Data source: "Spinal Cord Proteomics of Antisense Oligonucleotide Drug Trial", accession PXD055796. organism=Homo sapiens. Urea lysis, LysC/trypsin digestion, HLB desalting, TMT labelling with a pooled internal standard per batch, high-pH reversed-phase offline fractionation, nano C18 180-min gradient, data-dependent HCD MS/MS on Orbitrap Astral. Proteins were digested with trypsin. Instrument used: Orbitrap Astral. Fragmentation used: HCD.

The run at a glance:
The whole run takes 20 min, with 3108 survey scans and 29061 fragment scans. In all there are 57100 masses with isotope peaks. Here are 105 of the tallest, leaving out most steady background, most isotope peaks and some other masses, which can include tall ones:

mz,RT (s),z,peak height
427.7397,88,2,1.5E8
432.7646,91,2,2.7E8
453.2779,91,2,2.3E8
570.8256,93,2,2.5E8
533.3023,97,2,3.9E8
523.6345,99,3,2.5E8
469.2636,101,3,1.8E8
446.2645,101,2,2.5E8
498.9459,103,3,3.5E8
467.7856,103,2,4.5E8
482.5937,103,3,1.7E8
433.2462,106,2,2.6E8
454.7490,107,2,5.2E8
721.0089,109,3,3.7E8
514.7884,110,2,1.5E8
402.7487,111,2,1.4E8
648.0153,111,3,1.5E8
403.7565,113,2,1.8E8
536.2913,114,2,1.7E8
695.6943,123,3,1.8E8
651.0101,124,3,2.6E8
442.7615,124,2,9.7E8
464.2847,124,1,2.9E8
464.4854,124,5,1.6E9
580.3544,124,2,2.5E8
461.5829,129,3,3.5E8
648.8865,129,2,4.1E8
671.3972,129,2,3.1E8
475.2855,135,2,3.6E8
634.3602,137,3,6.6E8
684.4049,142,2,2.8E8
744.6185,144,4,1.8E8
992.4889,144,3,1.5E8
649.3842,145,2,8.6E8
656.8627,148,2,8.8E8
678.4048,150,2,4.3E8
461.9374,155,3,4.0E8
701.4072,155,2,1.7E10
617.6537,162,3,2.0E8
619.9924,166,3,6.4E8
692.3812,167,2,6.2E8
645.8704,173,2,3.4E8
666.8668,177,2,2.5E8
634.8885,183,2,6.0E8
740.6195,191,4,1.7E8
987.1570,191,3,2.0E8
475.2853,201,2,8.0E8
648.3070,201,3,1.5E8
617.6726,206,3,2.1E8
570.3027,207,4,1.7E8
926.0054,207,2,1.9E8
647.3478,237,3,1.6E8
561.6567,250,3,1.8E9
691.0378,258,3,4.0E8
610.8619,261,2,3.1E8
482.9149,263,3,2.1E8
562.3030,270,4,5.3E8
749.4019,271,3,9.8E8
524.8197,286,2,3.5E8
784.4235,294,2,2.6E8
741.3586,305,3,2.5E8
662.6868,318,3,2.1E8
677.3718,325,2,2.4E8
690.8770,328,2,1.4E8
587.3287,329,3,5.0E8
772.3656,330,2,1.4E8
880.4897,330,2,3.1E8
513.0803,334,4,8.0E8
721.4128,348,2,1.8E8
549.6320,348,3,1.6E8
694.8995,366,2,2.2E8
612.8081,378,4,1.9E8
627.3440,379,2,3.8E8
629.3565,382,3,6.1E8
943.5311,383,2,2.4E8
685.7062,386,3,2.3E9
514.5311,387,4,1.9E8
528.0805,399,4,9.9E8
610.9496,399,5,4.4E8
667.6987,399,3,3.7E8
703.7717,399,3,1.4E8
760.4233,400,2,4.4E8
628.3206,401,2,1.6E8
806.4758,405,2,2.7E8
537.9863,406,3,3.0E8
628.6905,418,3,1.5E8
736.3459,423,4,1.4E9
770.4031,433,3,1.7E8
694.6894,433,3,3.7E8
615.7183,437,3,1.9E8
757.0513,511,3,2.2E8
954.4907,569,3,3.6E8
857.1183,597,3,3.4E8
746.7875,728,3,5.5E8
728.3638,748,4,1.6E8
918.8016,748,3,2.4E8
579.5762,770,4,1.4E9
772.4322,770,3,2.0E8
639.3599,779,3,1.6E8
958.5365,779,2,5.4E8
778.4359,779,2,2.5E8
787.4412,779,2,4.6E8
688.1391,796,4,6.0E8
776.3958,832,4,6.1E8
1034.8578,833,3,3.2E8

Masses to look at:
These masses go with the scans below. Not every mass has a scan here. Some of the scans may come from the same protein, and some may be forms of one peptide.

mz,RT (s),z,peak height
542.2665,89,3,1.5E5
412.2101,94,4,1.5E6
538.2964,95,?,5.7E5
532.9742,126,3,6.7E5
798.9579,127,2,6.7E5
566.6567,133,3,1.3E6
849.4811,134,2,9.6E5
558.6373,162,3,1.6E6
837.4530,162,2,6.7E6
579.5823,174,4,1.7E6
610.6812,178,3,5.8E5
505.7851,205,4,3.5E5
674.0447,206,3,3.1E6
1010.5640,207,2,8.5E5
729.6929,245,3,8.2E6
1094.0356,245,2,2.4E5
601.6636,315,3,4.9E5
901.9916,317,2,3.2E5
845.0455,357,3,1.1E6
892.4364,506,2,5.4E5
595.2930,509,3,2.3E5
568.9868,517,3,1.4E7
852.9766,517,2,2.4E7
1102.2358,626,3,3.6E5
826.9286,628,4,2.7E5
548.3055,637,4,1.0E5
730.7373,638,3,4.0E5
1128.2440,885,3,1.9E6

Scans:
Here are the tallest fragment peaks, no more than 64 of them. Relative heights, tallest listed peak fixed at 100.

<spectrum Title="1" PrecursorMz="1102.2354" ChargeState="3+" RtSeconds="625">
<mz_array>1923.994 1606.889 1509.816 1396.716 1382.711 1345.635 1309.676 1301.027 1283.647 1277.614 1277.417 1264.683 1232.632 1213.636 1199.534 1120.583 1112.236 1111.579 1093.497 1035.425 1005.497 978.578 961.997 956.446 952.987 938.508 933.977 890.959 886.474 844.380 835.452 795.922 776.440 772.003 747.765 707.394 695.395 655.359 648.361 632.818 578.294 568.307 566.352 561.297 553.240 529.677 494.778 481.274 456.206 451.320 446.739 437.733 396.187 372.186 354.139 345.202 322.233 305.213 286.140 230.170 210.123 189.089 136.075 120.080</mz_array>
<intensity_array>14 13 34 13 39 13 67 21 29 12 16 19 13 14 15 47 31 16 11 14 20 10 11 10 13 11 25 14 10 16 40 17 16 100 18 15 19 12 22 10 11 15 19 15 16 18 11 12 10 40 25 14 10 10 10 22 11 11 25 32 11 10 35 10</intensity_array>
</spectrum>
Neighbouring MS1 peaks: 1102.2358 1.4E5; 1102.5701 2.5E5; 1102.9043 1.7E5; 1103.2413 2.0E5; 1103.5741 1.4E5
Call: [TMTpro]-TEATQGLDYVPSAGTISPTSSLEEDK[TMTpro]
Match probability: 90%
Also possible: none in contention
Annotation: y1 at 451.320, y2 at 566.352, y3 at 695.395, y7 at 1111.579, y9 at 1309.676, y10 at 1396.716, y11 at 1509.816, y16++ at 961.997, b4 at 707.394, b5 at 835.452, b8 at 1120.583, b9 at 1283.647, b10 at 1382.711, y16-H2O++ at 952.987, internal GLD at 286.140, Y immonium at 136.075, whole tag at 305.213

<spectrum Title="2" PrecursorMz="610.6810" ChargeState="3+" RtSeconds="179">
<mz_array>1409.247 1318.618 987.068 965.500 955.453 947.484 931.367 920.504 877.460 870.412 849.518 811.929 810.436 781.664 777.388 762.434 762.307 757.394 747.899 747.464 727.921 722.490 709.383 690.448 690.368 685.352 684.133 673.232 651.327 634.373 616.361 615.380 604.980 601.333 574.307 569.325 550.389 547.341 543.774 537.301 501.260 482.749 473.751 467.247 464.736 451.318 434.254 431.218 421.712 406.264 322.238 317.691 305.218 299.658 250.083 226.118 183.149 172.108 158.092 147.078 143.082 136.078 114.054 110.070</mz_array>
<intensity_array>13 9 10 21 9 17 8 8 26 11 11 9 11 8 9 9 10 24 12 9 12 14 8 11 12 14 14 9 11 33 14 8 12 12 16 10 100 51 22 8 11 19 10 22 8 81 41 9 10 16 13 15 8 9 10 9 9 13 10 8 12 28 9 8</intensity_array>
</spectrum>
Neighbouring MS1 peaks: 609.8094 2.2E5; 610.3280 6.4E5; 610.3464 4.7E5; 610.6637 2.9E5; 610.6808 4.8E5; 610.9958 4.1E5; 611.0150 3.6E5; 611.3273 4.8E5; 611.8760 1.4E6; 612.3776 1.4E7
Call: [TMTpro]-ELSQDSTGRVK[TMTpro] with an M+2 precursor
Match probability: 75%
Also possible: [TMTpro]-ELSQ[Deamidated]DSTGRVK[TMTpro] with an M+1 precursor, 10%
Deamidation and a 13C precursor both add about 1 Da.
Annotation (best match): y1 at 451.318, y2 at 550.389, b1 at 434.254, b2 at 547.341, b3 at 634.373, b4 at 762.434, b5 at 877.460, b3-H2O at 616.361, a1 at 406.264

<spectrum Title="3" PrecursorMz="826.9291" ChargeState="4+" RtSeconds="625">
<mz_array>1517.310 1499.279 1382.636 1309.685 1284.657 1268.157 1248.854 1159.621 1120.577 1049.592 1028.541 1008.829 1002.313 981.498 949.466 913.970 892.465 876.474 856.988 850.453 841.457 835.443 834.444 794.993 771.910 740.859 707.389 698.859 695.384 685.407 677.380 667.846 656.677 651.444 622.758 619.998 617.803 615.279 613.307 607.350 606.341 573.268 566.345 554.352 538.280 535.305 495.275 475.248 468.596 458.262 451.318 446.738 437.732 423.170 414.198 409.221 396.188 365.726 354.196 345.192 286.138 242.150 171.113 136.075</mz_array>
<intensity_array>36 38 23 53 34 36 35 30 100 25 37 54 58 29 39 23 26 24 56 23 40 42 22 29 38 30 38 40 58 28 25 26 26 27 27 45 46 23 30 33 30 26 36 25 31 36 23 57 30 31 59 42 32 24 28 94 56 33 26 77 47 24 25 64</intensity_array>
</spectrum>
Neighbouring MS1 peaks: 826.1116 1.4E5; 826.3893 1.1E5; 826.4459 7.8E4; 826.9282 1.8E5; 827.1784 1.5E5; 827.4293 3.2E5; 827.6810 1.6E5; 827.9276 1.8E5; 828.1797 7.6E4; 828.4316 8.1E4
Same neutral mass as scan 1, in a different charge state and at about the same time. The peaks in common include that scan's b4, b5, b8, y1, y2, y3 and y9.
Call: [TMTpro]-TEATQGLDYVPSAGTISPTSSLEEDK[TMTpro]
Match probability: 90%
Also possible: none in contention
Annotation: y1 at 451.318, y2 at 566.345, y3 at 695.384, y9 at 1309.685, y10++ at 698.859, y13++ at 834.444, b2 at 535.305, b3 at 606.341, b4 at 707.389, b5 at 835.443, b6 at 892.465, b8 at 1120.577, y3-H2O at 677.380, internal GLD at 286.138, internal QGLD at 414.198, Y immonium at 136.075

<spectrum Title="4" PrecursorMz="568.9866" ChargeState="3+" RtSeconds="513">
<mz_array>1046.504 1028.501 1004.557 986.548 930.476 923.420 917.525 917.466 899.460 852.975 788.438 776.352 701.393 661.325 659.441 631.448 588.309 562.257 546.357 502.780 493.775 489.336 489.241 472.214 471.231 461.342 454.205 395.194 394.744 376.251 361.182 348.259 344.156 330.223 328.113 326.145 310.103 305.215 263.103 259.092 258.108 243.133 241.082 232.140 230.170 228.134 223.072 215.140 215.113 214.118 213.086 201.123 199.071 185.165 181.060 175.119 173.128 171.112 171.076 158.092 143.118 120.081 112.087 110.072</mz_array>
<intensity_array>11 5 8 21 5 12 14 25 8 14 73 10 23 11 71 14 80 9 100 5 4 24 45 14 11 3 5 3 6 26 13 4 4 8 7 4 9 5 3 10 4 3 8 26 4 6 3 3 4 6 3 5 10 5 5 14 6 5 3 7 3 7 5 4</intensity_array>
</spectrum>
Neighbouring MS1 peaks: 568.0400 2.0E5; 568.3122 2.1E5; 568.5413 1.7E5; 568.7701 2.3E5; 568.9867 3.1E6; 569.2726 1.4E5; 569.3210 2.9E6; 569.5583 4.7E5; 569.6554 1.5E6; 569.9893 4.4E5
Call: [TMTpro]-ALGLEESLVQEGR
Match probability: 99%
Also possible: none in contention
Annotation: y1 at 175.119, y2 at 232.140, y3 at 361.182, y4 at 489.241, y5 at 588.309, y6 at 701.393, y8 at 917.466, y9 at 1046.504, b1 at 376.251, b2 at 489.336, b3 at 546.357, b4 at 659.441, b6 at 917.525, b7 at 1004.557, y1-NH3 at 158.092, y2-NH3 at 215.113, y3-NH3 at 344.156, y4-H2O at 471.231, y4-NH3 at 472.214, y8-H2O at 899.460, y9-H2O at 1028.501, b7-H2O at 986.548, a1 at 348.259, a2 at 461.342, a4 at 631.448, precursor++ at 852.975, internal LG-CO at 143.118, internal LG at 171.112, internal SL-CO at 173.128, internal SL at 201.123, internal LE-CO at 215.140, internal VQ at 228.134, internal EE-H2O at 241.082, internal LE at 243.133, internal QE at 258.108, internal EE at 259.092, R-NH3 immonium at 112.087, whole tag at 305.215

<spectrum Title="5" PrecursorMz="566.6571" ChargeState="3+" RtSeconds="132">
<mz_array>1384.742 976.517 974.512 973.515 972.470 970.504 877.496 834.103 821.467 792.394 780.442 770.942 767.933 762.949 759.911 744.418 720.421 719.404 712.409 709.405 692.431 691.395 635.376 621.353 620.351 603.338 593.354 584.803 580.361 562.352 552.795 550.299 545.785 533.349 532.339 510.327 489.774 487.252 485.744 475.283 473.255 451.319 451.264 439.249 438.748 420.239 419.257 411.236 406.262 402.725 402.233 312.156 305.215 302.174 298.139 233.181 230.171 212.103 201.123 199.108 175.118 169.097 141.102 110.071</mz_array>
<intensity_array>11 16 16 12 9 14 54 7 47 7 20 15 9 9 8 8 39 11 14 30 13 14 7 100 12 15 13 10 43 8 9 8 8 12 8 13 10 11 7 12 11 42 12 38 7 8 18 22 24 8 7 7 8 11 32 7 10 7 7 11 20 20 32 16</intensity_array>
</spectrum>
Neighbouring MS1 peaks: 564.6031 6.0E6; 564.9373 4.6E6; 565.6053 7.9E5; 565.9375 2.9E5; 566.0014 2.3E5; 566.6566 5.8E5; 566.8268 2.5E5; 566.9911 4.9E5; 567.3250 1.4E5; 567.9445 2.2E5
Call: [TMTpro]-TSQVTPAEEK[TMTpro]
Match probability: 99%
Also possible: none in contention
Annotation: y1 at 451.319, y2 at 580.361, y3 at 709.405, y4 at 780.442, y5 at 877.496, y5++ at 439.249, y6++ at 489.774, y8++ at 603.338, b1 at 406.262, b3 at 621.353, b4 at 720.421, b5 at 821.467, y2-H2O at 562.352, y3-H2O at 691.395, b2-H2O at 475.283, a3 at 593.354, internal PA-CO at 141.102, internal PA at 169.097, internal TP at 199.108, internal VT at 201.123, internal PAE at 298.139, whole tag at 305.215

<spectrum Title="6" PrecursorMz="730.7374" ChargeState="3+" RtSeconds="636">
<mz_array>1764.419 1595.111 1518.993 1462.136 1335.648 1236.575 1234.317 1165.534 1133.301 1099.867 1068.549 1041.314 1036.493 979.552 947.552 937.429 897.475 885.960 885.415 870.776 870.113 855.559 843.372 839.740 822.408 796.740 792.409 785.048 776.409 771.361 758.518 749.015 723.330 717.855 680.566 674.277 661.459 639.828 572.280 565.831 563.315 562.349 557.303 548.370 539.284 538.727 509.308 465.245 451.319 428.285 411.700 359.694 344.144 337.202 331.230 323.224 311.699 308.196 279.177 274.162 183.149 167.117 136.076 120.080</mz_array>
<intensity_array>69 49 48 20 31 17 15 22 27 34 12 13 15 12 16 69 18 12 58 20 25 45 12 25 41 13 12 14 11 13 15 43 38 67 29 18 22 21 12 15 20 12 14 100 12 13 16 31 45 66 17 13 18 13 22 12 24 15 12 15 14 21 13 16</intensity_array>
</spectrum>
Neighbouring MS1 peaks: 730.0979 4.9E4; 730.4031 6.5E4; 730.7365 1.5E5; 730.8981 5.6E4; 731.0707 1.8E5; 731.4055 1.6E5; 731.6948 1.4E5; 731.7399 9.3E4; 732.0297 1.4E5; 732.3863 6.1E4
Call: [TMTpro]-C[Carbamidomethyl]EEVDIDAVPPLPK[TMTpro]
Match probability: 99%
Also possible: none in contention
Annotation: y1 at 451.319, y2 at 548.370, y3 at 661.459, y3++ at 331.230, y4 at 758.518, y5 at 855.559, y5++ at 428.285, b1 at 465.245, b3 at 723.330, b4 at 822.408, b5 at 937.429, b7 at 1165.534, b8 at 1236.575, b9 at 1335.648, internal PPL at 308.196, internal EVD at 344.144

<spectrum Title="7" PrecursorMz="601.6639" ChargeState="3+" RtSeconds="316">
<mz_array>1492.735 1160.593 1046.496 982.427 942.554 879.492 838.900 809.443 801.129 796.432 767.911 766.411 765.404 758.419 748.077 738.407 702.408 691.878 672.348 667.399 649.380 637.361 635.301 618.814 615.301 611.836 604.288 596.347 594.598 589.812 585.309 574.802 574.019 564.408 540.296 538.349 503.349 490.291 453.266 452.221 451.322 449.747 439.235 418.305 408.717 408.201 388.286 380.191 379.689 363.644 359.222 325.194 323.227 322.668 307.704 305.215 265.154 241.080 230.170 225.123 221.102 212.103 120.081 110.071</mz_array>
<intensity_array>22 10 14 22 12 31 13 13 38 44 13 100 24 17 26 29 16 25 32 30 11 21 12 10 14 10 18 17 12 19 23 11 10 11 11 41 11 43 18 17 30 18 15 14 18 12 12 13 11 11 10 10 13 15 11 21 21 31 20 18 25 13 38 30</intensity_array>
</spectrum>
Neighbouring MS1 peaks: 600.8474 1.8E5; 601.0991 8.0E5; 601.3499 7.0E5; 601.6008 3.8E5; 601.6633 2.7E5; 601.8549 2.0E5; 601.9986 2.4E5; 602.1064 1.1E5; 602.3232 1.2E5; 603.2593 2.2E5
Call: [TMTpro]-AGGFEIQEESK[TMTpro]
Match probability: 99%
Also possible: none in contention
Annotation: y1 at 451.322, y2 at 538.349, y3 at 667.399, y4 at 796.432, b3 at 490.291, b4 at 637.361, b5 at 766.411, b6 at 879.492, y3-H2O at 649.380, y3-H2O++ at 325.194, y7-H2O++ at 574.802, a5 at 738.407, F immonium at 120.081, whole tag at 305.215

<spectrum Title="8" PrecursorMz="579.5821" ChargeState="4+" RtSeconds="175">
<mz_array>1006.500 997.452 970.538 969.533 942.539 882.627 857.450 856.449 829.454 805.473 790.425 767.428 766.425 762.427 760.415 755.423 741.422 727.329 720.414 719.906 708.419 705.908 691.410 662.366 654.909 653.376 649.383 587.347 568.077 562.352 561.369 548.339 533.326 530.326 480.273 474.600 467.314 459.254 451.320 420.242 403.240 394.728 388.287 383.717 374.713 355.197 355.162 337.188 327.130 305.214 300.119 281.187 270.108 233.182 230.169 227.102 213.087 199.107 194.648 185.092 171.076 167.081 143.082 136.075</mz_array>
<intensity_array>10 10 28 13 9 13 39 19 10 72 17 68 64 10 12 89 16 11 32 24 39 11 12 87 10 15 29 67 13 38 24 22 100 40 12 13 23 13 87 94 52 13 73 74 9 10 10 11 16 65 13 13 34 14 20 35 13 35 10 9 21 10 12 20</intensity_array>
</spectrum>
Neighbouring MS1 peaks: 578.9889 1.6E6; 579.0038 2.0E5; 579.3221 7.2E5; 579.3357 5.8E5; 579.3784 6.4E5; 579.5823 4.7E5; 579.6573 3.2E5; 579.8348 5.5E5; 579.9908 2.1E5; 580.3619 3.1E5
Call: [TMTpro]-DLEQTDK[TMTpro]APEQK[TMTpro] with an M+1 precursor
Match probability: 99%
Also possible: none in contention
Annotation: y1 at 451.320, y3 at 708.419, y4 at 805.473, y4++ at 403.240, y6++ at 654.909, b1 at 420.242, b2 at 533.326, b3 at 662.366, b4 at 790.425, b6 at 1006.500, b7++ at 719.906, b8++ at 755.423, y2-H2O at 561.369, y2-NH3 at 562.352, y4-NH3++ at 394.728, a4 at 762.427, internal PEQ at 355.162, internal TDK[TMTpro] at 649.383, whole tag at 305.214, b7++ isotope at 720.414

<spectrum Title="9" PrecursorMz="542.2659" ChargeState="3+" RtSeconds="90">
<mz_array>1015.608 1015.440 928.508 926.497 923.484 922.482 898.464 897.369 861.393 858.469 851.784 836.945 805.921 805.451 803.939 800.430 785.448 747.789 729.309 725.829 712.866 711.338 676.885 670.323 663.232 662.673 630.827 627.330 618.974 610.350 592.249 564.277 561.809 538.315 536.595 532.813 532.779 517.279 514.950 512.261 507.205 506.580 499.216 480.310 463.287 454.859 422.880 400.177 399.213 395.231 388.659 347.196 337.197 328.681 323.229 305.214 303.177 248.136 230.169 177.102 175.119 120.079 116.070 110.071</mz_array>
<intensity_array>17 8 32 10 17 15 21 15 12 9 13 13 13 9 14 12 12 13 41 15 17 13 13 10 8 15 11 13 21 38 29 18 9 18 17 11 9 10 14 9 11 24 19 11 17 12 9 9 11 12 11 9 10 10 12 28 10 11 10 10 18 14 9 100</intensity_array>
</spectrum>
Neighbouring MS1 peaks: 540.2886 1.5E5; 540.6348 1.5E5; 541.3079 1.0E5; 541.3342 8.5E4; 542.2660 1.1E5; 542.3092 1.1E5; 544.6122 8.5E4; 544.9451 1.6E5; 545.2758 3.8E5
Call: [TMTpro]-TGFTGQHC[Carbamidomethyl]EQR
Match probability: 99%
Also possible: none in contention
Annotation: y1 at 175.119, y2 at 303.177, y4 at 592.249, y5 at 729.309, y8 at 1015.440, b2 at 463.287, b3 at 610.350, b7++ at 517.279, b10++ at 725.829, y7-NH3 at 897.369, y8-H2O++ at 499.216, precursor-NH3+++ at 536.595, H immonium at 110.071, F immonium at 120.079, whole tag at 305.214

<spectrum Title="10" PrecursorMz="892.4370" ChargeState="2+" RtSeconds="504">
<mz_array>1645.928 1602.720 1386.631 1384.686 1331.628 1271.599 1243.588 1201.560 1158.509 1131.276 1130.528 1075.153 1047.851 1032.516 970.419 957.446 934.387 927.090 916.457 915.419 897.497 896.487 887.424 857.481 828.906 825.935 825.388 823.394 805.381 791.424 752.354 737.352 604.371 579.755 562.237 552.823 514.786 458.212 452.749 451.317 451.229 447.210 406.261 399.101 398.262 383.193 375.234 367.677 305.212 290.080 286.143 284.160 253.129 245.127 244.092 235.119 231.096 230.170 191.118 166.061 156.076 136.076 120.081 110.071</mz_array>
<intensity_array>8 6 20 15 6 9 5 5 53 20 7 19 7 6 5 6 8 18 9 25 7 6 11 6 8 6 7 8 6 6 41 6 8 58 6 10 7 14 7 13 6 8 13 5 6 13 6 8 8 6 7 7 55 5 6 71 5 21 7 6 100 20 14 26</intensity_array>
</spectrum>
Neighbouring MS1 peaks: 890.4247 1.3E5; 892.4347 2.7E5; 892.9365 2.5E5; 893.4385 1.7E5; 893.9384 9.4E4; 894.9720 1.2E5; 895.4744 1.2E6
Call: [TMTpro]-TC[Carbamidomethyl]EGYNEIIFPH
Match probability: 99%
Also possible: none in contention
Annotation: y1 at 156.076, y2 at 253.129, y8 at 1032.516, b1 at 406.261, b4 at 752.354, b5 at 915.419, b7 at 1158.509, b8 at 1271.599, b9 at 1384.686, y2-H2O at 235.119, y10-NH3 at 1201.560, a5 at 887.424, a8 at 1243.588, internal NE at 244.092, internal FP at 245.127, internal C[Carbamidomethyl]E at 290.080, H immonium at 110.071, F immonium at 120.081, Y immonium at 136.076, whole tag at 305.212

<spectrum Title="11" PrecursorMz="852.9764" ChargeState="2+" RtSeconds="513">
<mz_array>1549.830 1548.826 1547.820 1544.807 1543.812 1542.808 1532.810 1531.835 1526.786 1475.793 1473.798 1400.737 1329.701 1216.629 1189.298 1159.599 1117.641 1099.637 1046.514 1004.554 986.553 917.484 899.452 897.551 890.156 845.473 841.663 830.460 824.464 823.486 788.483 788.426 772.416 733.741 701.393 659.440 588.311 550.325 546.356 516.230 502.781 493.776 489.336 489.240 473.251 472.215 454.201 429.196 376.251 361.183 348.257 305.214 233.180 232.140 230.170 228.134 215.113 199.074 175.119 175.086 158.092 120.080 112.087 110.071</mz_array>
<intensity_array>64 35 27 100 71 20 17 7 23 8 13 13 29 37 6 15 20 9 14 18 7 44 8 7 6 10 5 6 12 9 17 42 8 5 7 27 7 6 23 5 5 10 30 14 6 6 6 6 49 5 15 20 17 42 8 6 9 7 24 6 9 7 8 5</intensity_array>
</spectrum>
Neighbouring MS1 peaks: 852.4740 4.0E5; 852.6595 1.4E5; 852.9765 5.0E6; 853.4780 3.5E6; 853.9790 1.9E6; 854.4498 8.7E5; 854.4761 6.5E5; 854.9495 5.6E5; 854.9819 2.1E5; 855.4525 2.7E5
The same neutral mass as scan 4, in a different charge state and at about the same time. Shared peaks include scan 4's b7, y1, y2, y3, y4, y5, y6 and y9.
Call: [TMTpro]-ALGLEESLVQEGR
Match probability: 99%
Also possible: none in contention
Annotation: y1 at 175.119, y2 at 232.140, y3 at 361.183, y4 at 489.240, y5 at 588.311, y6 at 701.393, y7 at 788.426, y9 at 1046.514, y10 at 1159.599, y12 at 1329.701, b1 at 376.251, b2 at 489.336, b3 at 546.356, b4 at 659.440, b5 at 788.483, b7 at 1004.554, b8 at 1117.641, b11 at 1473.798, y1-NH3 at 158.092, y2-NH3 at 215.113, y4-NH3 at 472.215, y8-H2O at 899.452, b7-H2O at 986.553, b8-H2O at 1099.637, a1 at 348.257, internal VQ at 228.134, internal GLEE at 429.196, R-NH3 immonium at 112.087, whole tag at 305.214

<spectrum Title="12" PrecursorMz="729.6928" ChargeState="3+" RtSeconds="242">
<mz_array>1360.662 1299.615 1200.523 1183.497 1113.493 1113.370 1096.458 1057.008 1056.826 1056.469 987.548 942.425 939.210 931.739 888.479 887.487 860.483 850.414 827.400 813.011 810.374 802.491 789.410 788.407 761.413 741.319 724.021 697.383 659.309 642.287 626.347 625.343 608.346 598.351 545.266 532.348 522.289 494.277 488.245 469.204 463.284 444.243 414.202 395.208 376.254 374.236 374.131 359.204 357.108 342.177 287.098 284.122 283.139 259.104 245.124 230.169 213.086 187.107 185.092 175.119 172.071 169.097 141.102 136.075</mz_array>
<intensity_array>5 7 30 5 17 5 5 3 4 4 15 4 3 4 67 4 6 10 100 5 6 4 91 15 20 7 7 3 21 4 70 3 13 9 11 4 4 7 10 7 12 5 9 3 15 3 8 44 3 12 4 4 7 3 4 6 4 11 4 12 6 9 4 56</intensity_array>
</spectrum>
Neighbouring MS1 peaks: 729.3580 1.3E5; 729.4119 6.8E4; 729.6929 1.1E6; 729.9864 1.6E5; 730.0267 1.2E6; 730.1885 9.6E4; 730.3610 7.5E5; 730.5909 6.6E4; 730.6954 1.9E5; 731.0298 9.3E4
Call: [TMTpro]-ASYYVVSGNDPANGEPSR
Match probability: 99%
Also possible: none in contention
Annotation: y1 at 175.119, y3 at 359.204, y4 at 488.245, y5 at 545.266, y6 at 659.309, y8 at 827.400, y8++ at 414.202, y9 at 942.425, y10 at 1056.469, y11 at 1113.493, y12 at 1200.523, b1 at 376.254, b2 at 463.284, b3 at 626.347, b4 at 789.410, b5 at 888.479, b6 at 987.548, b10 at 1360.662, y2-NH3 at 245.124, y3-NH3 at 342.177, y6-NH3 at 642.287, y8-NH3 at 810.374, y11-NH3 at 1096.458, y12-NH3 at 1183.497, a3 at 598.351, a4 at 761.413, a5 at 860.483, precursor-NH3+++ at 724.021, internal PA-CO at 141.102, internal PA at 169.097, internal GN at 172.071, internal PS at 185.092, internal VS at 187.107, internal DP at 213.086, internal SGN at 259.104, internal PAN at 283.139, internal DPA at 284.122, internal GND at 287.098, internal SGND at 374.131, internal PANGE at 469.204, Y immonium at 136.075

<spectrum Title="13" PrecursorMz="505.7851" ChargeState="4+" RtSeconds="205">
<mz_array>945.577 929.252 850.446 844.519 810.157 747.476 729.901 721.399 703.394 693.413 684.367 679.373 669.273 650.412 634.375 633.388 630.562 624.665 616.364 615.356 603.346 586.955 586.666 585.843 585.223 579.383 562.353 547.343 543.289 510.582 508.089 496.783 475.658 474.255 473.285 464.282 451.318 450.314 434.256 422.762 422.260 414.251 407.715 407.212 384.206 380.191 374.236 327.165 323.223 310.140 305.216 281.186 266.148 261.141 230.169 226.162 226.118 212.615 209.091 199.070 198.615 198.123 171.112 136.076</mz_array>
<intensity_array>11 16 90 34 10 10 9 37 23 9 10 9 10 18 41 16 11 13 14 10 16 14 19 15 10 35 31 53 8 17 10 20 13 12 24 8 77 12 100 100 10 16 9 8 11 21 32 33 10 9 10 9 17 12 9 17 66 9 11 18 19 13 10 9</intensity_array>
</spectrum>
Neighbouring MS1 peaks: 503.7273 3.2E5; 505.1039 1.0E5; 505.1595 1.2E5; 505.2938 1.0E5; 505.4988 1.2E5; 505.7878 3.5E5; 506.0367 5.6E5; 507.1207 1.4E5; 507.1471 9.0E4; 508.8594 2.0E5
Call: [TMTpro]-ELSSEPQTPPAQK[TMTpro]
Match probability: 99%
Also possible: none in contention
Annotation: y1 at 451.318, y1++ at 226.162, y2 at 579.383, y3 at 650.412, y4 at 747.476, y4++ at 374.236, y5 at 844.519, y5++ at 422.762, y6 at 945.577, y6++ at 473.285, y8++ at 585.843, b1 at 434.256, b2 at 547.343, b3 at 634.375, b4 at 721.399, b5 at 850.446, y2-NH3 at 562.353, y3-NH3 at 633.388, y5-NH3++ at 414.251, y6-H2O++ at 464.282, b3-H2O at 616.364, b4-H2O at 703.394, a4 at 693.413, internal PQ-CO at 198.123, internal PQ at 226.118, internal PPA at 266.148, internal PQT at 327.165, whole tag at 305.216

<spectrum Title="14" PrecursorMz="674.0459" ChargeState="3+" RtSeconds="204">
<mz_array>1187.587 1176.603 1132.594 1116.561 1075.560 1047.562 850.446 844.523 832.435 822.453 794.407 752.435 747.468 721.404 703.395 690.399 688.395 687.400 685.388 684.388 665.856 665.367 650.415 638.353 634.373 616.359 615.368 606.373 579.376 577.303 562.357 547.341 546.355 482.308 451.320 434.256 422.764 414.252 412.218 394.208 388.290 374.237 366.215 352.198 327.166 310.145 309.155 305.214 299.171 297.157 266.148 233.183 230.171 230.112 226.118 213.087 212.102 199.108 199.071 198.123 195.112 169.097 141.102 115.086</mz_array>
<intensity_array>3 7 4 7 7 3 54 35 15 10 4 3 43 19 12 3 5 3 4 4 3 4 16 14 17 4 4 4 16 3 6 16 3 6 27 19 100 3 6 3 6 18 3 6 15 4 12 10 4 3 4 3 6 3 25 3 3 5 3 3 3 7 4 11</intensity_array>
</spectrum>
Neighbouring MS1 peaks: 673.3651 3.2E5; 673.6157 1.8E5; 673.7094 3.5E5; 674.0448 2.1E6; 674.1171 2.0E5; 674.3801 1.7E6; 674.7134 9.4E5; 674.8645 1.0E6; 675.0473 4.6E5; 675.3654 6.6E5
The same neutral mass as scan 13, in a different charge state and at about the same time. The peaks in common include scan 13's b5, y1, y2, y3, y4, y4++, y5 and y5++.
Call: [TMTpro]-ELSSEPQTPPAQK[TMTpro]
Match probability: 99%
Also possible: none in contention
Annotation: y1 at 451.320, y2 at 579.376, y3 at 650.415, y4 at 747.468, y4++ at 374.237, y5 at 844.523, y5++ at 422.764, b1 at 434.256, b2 at 547.341, b3 at 634.373, b4 at 721.404, b5 at 850.446, b7 at 1075.560, b8 at 1176.603, y2-NH3 at 562.357, y5-NH3++ at 414.252, b3-H2O at 616.359, b4-H2O at 703.395, b5-H2O at 832.435, a3 at 606.373, a5 at 822.453, a7 at 1047.562, internal PA-CO at 141.102, internal PA at 169.097, internal PP at 195.112, internal PQ-CO at 198.123, internal TP at 199.108, internal QT-H2O at 212.102, internal PQ at 226.118, internal QT at 230.112, internal PPA at 266.148, internal PAQ at 297.157, internal PQT-H2O at 309.155, internal PQT at 327.166, internal PPAQ at 394.208, whole tag at 305.214

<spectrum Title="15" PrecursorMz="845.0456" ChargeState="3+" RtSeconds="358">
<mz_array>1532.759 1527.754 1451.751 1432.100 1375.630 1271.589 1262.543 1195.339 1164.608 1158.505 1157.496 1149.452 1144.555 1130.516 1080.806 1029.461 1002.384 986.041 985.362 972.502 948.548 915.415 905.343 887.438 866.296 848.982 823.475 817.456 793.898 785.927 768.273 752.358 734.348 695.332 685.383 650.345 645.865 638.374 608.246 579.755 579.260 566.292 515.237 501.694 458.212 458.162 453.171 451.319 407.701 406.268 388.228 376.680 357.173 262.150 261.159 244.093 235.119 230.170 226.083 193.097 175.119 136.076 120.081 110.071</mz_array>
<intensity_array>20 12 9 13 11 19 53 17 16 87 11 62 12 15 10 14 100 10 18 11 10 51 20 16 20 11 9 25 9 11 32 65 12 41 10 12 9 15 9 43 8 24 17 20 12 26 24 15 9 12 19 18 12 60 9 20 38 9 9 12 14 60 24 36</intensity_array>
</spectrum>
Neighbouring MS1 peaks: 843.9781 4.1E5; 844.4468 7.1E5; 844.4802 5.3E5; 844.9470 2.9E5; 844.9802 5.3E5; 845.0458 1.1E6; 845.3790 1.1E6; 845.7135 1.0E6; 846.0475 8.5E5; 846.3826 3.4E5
Compared with scan 10, the neutral mass is about 749.26 Da heavier. Recurring here: scan 10's b1, b4, b5, b7 and b8. Shifted by that mass: that scan's y1 to 905.343 (y7 here), y2 to 1002.384 (y8 here).
Call: [TMTpro]-TC[Carbamidomethyl]EGYNEIIFPHC[Carbamidomethyl]AC[Carbamidomethyl]DSR
Match probability: 99%
Also possible: none in contention
Annotation: y1 at 175.119, y2 at 262.150, y5 at 608.246, y6 at 768.273, y7 at 905.343, y7++ at 453.171, y8 at 1002.384, y8++ at 501.694, y9 at 1149.452, y10 at 1262.543, y11 at 1375.630, b1 at 406.268, b2 at 566.292, b3 at 695.332, b4 at 752.358, b5 at 915.415, b6 at 1029.461, b7 at 1158.505, b8 at 1271.589, y8-NH3 at 985.362, b4-H2O at 734.348, a7 at 1130.516, internal NE-H2O at 226.083, internal PH at 235.119, internal NE at 244.093, internal IF at 261.159, H immonium at 110.071, F immonium at 120.081, Y immonium at 136.076

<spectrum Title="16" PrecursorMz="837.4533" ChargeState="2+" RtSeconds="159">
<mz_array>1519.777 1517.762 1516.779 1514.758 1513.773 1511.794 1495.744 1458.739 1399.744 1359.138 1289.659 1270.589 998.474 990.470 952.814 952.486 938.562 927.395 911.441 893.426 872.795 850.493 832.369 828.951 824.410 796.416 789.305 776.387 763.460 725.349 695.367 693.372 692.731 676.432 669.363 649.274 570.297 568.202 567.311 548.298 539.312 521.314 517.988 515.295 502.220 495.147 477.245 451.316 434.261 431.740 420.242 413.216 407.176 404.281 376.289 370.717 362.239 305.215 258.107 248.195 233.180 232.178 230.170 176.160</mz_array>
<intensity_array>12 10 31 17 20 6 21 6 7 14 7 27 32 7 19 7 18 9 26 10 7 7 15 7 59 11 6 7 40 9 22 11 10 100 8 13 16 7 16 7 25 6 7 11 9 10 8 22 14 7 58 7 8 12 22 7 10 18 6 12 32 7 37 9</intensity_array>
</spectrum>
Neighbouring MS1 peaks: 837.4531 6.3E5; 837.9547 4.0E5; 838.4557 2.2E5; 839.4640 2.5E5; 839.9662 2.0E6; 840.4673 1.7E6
Call: [TMTpro]-DFQESSPQK[TMTpro]
Match probability: 99%
Also possible: none in contention
Annotation: y1 at 451.316, y3 at 676.432, y4 at 763.460, y5 at 850.493, b1 at 420.242, b2 at 567.311, b3 at 695.367, b4 at 824.410, b5 at 911.441, b6 at 998.474, b5-H2O at 893.426, a2 at 539.312, a4 at 796.416, internal QE at 258.107, whole tag at 305.215

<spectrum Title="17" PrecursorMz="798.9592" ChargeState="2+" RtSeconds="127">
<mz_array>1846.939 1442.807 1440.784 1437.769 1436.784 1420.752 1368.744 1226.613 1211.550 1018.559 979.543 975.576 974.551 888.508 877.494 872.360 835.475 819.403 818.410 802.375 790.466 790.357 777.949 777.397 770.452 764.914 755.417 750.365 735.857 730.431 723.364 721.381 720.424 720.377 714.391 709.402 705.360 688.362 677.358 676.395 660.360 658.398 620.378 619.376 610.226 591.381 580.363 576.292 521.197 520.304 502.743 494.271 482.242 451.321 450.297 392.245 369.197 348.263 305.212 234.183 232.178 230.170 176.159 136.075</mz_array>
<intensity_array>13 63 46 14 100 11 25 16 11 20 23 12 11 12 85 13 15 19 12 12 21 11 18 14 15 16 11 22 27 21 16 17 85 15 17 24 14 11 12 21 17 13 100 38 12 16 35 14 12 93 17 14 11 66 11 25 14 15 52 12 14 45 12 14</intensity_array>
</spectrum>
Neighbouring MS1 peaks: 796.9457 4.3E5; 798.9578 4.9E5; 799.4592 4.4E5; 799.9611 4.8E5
Relative to scan 5, this peptide measures about 101.05 Da lighter. The peaks in common include scan 5's y1, y2, y3 and y5. Shifted by that mass: scan 5's b3 to 520.304 (b2 here), b4 to 619.376 (b3 here), b5 to 720.424 (b4 here).
Call: [TMTpro]-SQVTPAEEK[TMTpro]
Match probability: 99%
Also possible: none in contention
Annotation: y1 at 451.321, y2 at 580.363, y3 at 709.402, y5 at 877.494, b1 at 392.245, b2 at 520.304, b3 at 619.376, b4 at 720.424, b6 at 888.508, a3 at 591.381, whole tag at 305.212

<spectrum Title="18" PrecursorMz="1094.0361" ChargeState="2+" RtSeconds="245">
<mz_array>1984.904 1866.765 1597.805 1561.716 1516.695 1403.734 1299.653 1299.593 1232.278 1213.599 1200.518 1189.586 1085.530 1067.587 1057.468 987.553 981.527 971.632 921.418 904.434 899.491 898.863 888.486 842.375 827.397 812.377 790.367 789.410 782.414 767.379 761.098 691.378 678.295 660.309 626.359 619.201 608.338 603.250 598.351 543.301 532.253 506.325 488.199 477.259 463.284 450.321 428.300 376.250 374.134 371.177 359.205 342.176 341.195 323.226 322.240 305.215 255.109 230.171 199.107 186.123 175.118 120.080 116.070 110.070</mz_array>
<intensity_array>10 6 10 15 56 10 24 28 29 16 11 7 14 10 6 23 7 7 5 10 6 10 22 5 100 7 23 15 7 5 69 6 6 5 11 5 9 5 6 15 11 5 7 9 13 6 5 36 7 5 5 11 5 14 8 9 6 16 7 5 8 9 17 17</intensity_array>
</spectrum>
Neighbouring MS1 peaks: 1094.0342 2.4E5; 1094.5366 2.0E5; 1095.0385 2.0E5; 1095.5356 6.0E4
The same neutral mass as scan 12, at another charge and at about the same time. Shared peaks include scan 12's b3, b4, b5, b6, y1, y3, y8 and y12.
Call: [TMTpro]-ASYYVVSGNDPANGEPSR
Match probability: 99%
Also possible: none in contention
Annotation: y1 at 175.118, y3 at 359.205, y8 at 827.397, y12 at 1200.518, y13 at 1299.593, y15 at 1561.716, b1 at 376.250, b2 at 463.284, b3 at 626.359, b4 at 789.410, b5 at 888.486, b6 at 987.553, y3-H2O at 341.195, y3-NH3 at 342.176, b3-H2O at 608.338, a3 at 598.351, precursor-NH3++ at 1085.530, internal SGND at 374.134, whole tag at 305.215

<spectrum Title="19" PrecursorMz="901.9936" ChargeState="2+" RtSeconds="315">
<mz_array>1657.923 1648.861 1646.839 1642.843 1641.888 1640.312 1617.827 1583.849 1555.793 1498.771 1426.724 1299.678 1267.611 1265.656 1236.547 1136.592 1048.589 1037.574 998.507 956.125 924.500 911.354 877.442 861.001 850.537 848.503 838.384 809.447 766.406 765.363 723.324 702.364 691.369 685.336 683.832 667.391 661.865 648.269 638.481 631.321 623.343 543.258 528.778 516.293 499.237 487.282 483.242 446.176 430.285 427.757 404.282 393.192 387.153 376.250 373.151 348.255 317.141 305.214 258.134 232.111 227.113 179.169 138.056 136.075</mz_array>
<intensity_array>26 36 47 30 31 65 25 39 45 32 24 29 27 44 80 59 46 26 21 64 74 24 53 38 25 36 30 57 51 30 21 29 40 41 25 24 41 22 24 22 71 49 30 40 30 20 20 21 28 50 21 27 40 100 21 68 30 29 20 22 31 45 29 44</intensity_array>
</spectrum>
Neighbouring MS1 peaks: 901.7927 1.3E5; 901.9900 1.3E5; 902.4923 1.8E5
Call: [TMTpro]-AGGFEIQEESK[TMTpro]
Match probability: 95%
Also possible: none in contention
Annotation: y3 at 667.391, y5 at 924.500, y6 at 1037.574, b1 at 376.250, b5 at 766.406, b8 at 1136.592, b9 at 1265.656, a1 at 348.255, whole tag at 305.214

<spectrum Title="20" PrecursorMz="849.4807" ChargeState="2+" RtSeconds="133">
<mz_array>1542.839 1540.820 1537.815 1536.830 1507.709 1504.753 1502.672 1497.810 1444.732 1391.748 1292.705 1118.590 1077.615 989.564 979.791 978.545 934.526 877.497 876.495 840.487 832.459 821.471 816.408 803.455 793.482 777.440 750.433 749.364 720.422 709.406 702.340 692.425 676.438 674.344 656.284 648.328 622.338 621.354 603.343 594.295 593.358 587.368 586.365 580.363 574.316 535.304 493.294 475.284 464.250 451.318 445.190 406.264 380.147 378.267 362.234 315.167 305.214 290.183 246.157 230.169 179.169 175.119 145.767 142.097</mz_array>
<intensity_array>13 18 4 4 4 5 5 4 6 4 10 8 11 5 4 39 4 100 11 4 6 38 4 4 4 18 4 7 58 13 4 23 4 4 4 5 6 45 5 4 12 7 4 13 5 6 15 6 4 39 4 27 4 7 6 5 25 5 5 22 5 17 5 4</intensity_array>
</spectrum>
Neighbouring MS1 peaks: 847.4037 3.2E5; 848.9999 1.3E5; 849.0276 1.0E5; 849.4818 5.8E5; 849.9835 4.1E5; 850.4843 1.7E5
Same neutral mass as scan 5, at another charge and at about the same time. Recurring here: that scan's b3, b4, b5, y1, y2, y3, y5 and y8++.
Call: [TMTpro]-TSQVTPAEEK[TMTpro]
Match probability: 99%
Also possible: none in contention
Annotation: y1 at 451.318, y2 at 580.363, y3 at 709.406, y5 at 877.497, y6 at 978.545, y7 at 1077.615, y8++ at 603.343, y9 at 1292.705, b1 at 406.264, b2 at 493.294, b3 at 621.354, b4 at 720.422, b5 at 821.471, b7 at 989.564, b2-H2O at 475.284, b5-H2O at 803.455, a1 at 378.267, a3 at 593.358, a4 at 692.425, precursor-H2O++ at 840.487, internal SQV at 315.167, whole tag at 305.214

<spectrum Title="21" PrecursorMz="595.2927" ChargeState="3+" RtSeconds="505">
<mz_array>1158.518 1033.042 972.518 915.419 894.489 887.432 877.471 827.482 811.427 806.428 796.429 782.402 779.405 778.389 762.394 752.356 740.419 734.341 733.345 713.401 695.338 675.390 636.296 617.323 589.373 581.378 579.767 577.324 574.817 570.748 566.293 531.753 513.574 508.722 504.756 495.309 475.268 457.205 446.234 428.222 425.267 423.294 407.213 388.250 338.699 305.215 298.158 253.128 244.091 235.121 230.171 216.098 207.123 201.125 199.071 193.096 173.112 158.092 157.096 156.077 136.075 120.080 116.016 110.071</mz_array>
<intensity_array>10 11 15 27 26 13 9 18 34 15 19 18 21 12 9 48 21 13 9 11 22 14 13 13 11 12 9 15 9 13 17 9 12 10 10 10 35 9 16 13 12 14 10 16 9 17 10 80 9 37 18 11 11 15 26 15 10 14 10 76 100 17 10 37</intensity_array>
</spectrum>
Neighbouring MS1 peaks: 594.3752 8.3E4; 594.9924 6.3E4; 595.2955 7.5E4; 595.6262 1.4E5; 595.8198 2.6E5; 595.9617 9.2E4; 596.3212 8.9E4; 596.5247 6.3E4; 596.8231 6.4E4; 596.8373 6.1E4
The same neutral mass as scan 10, in a different charge state and at about the same time. Shared peaks include scan 10's b4, b5, b7, y1 and y2.
Call: [TMTpro]-TC[Carbamidomethyl]EGYNEIIFPH
Match probability: 99%
Also possible: none in contention
Annotation: y1 at 156.077, y2 at 253.128, b2 at 566.293, b3 at 695.338, b4 at 752.356, b5 at 915.419, b7 at 1158.518, y2-H2O at 235.121, b4-H2O at 734.341, a5 at 887.432, H immonium at 110.071, F immonium at 120.080, Y immonium at 136.075, whole tag at 305.215

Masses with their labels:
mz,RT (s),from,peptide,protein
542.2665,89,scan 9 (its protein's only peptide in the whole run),[TMTpro]-TGFTGQHC[Carbamidomethyl]EQR,MEGF11 (rests on one peptide)
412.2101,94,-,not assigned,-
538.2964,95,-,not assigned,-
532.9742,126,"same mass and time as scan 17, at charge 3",[TMTpro]-SQVTPAEEK[TMTpro],MAP1A
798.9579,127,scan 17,[TMTpro]-SQVTPAEEK[TMTpro],MAP1A
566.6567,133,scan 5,[TMTpro]-TSQVTPAEEK[TMTpro],MAP1A
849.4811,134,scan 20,[TMTpro]-TSQVTPAEEK[TMTpro],MAP1A
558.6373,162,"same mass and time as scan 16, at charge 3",[TMTpro]-DFQESSPQK[TMTpro],MAP1A
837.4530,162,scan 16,[TMTpro]-DFQESSPQK[TMTpro],MAP1A
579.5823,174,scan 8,[TMTpro]-DLEQTDK[TMTpro]APEQK[TMTpro] with an M+1 precursor,MAP1A
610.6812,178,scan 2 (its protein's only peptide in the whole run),[TMTpro]-ELSQDSTGRVK[TMTpro] with an M+2 precursor (uncertain),SMS (rests on one peptide)
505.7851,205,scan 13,[TMTpro]-ELSSEPQTPPAQK[TMTpro],MAP1A
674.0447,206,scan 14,[TMTpro]-ELSSEPQTPPAQK[TMTpro],MAP1A
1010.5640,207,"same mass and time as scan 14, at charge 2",[TMTpro]-ELSSEPQTPPAQK[TMTpro],MAP1A
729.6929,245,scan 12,[TMTpro]-ASYYVVSGNDPANGEPSR,MAP1A
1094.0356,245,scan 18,[TMTpro]-ASYYVVSGNDPANGEPSR,MAP1A
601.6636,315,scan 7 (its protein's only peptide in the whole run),[TMTpro]-AGGFEIQEESK[TMTpro],PARP9 (rests on one peptide)
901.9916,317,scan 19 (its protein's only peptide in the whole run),[TMTpro]-AGGFEIQEESK[TMTpro],PARP9 (rests on one peptide)
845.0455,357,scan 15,[TMTpro]-TC[Carbamidomethyl]EGYNEIIFPHC[Carbamidomethyl]AC[Carbamidomethyl]DSR,SNX27
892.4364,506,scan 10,[TMTpro]-TC[Carbamidomethyl]EGYNEIIFPH,SNX27
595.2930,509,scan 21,[TMTpro]-TC[Carbamidomethyl]EGYNEIIFPH,SNX27
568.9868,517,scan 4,[TMTpro]-ALGLEESLVQEGR,MAP1A
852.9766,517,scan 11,[TMTpro]-ALGLEESLVQEGR,MAP1A
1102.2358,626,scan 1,[TMTpro]-TEATQGLDYVPSAGTISPTSSLEEDK[TMTpro],MAP1A
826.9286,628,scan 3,[TMTpro]-TEATQGLDYVPSAGTISPTSSLEEDK[TMTpro],MAP1A
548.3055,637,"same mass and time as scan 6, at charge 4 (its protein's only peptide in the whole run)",[TMTpro]-C[Carbamidomethyl]EEVDIDAVPPLPK[TMTpro],OGN (rests on one peptide)
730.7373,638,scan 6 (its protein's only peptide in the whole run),[TMTpro]-C[Carbamidomethyl]EEVDIDAVPPLPK[TMTpro],OGN (rests on one peptide)
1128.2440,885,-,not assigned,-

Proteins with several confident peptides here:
- Scans 1, 3, 4, 5, 8, 11, 12, 13, 14, 16, 17, 18 and 20: 8 peptides of Microtubule-associated protein 1A (MAP1A, P78559). These scans cover residues 497-509, 880-905, 1522-1533, 1620-1632, 1757-1765, 2651-2660 and 2717-2734 of its 2803 residues.
- Scans 10, 15 and 21: 2 peptides of Sorting nexin-27 (SNX27, Q96L92). These scans cover residues 420-437 of its 541 residues.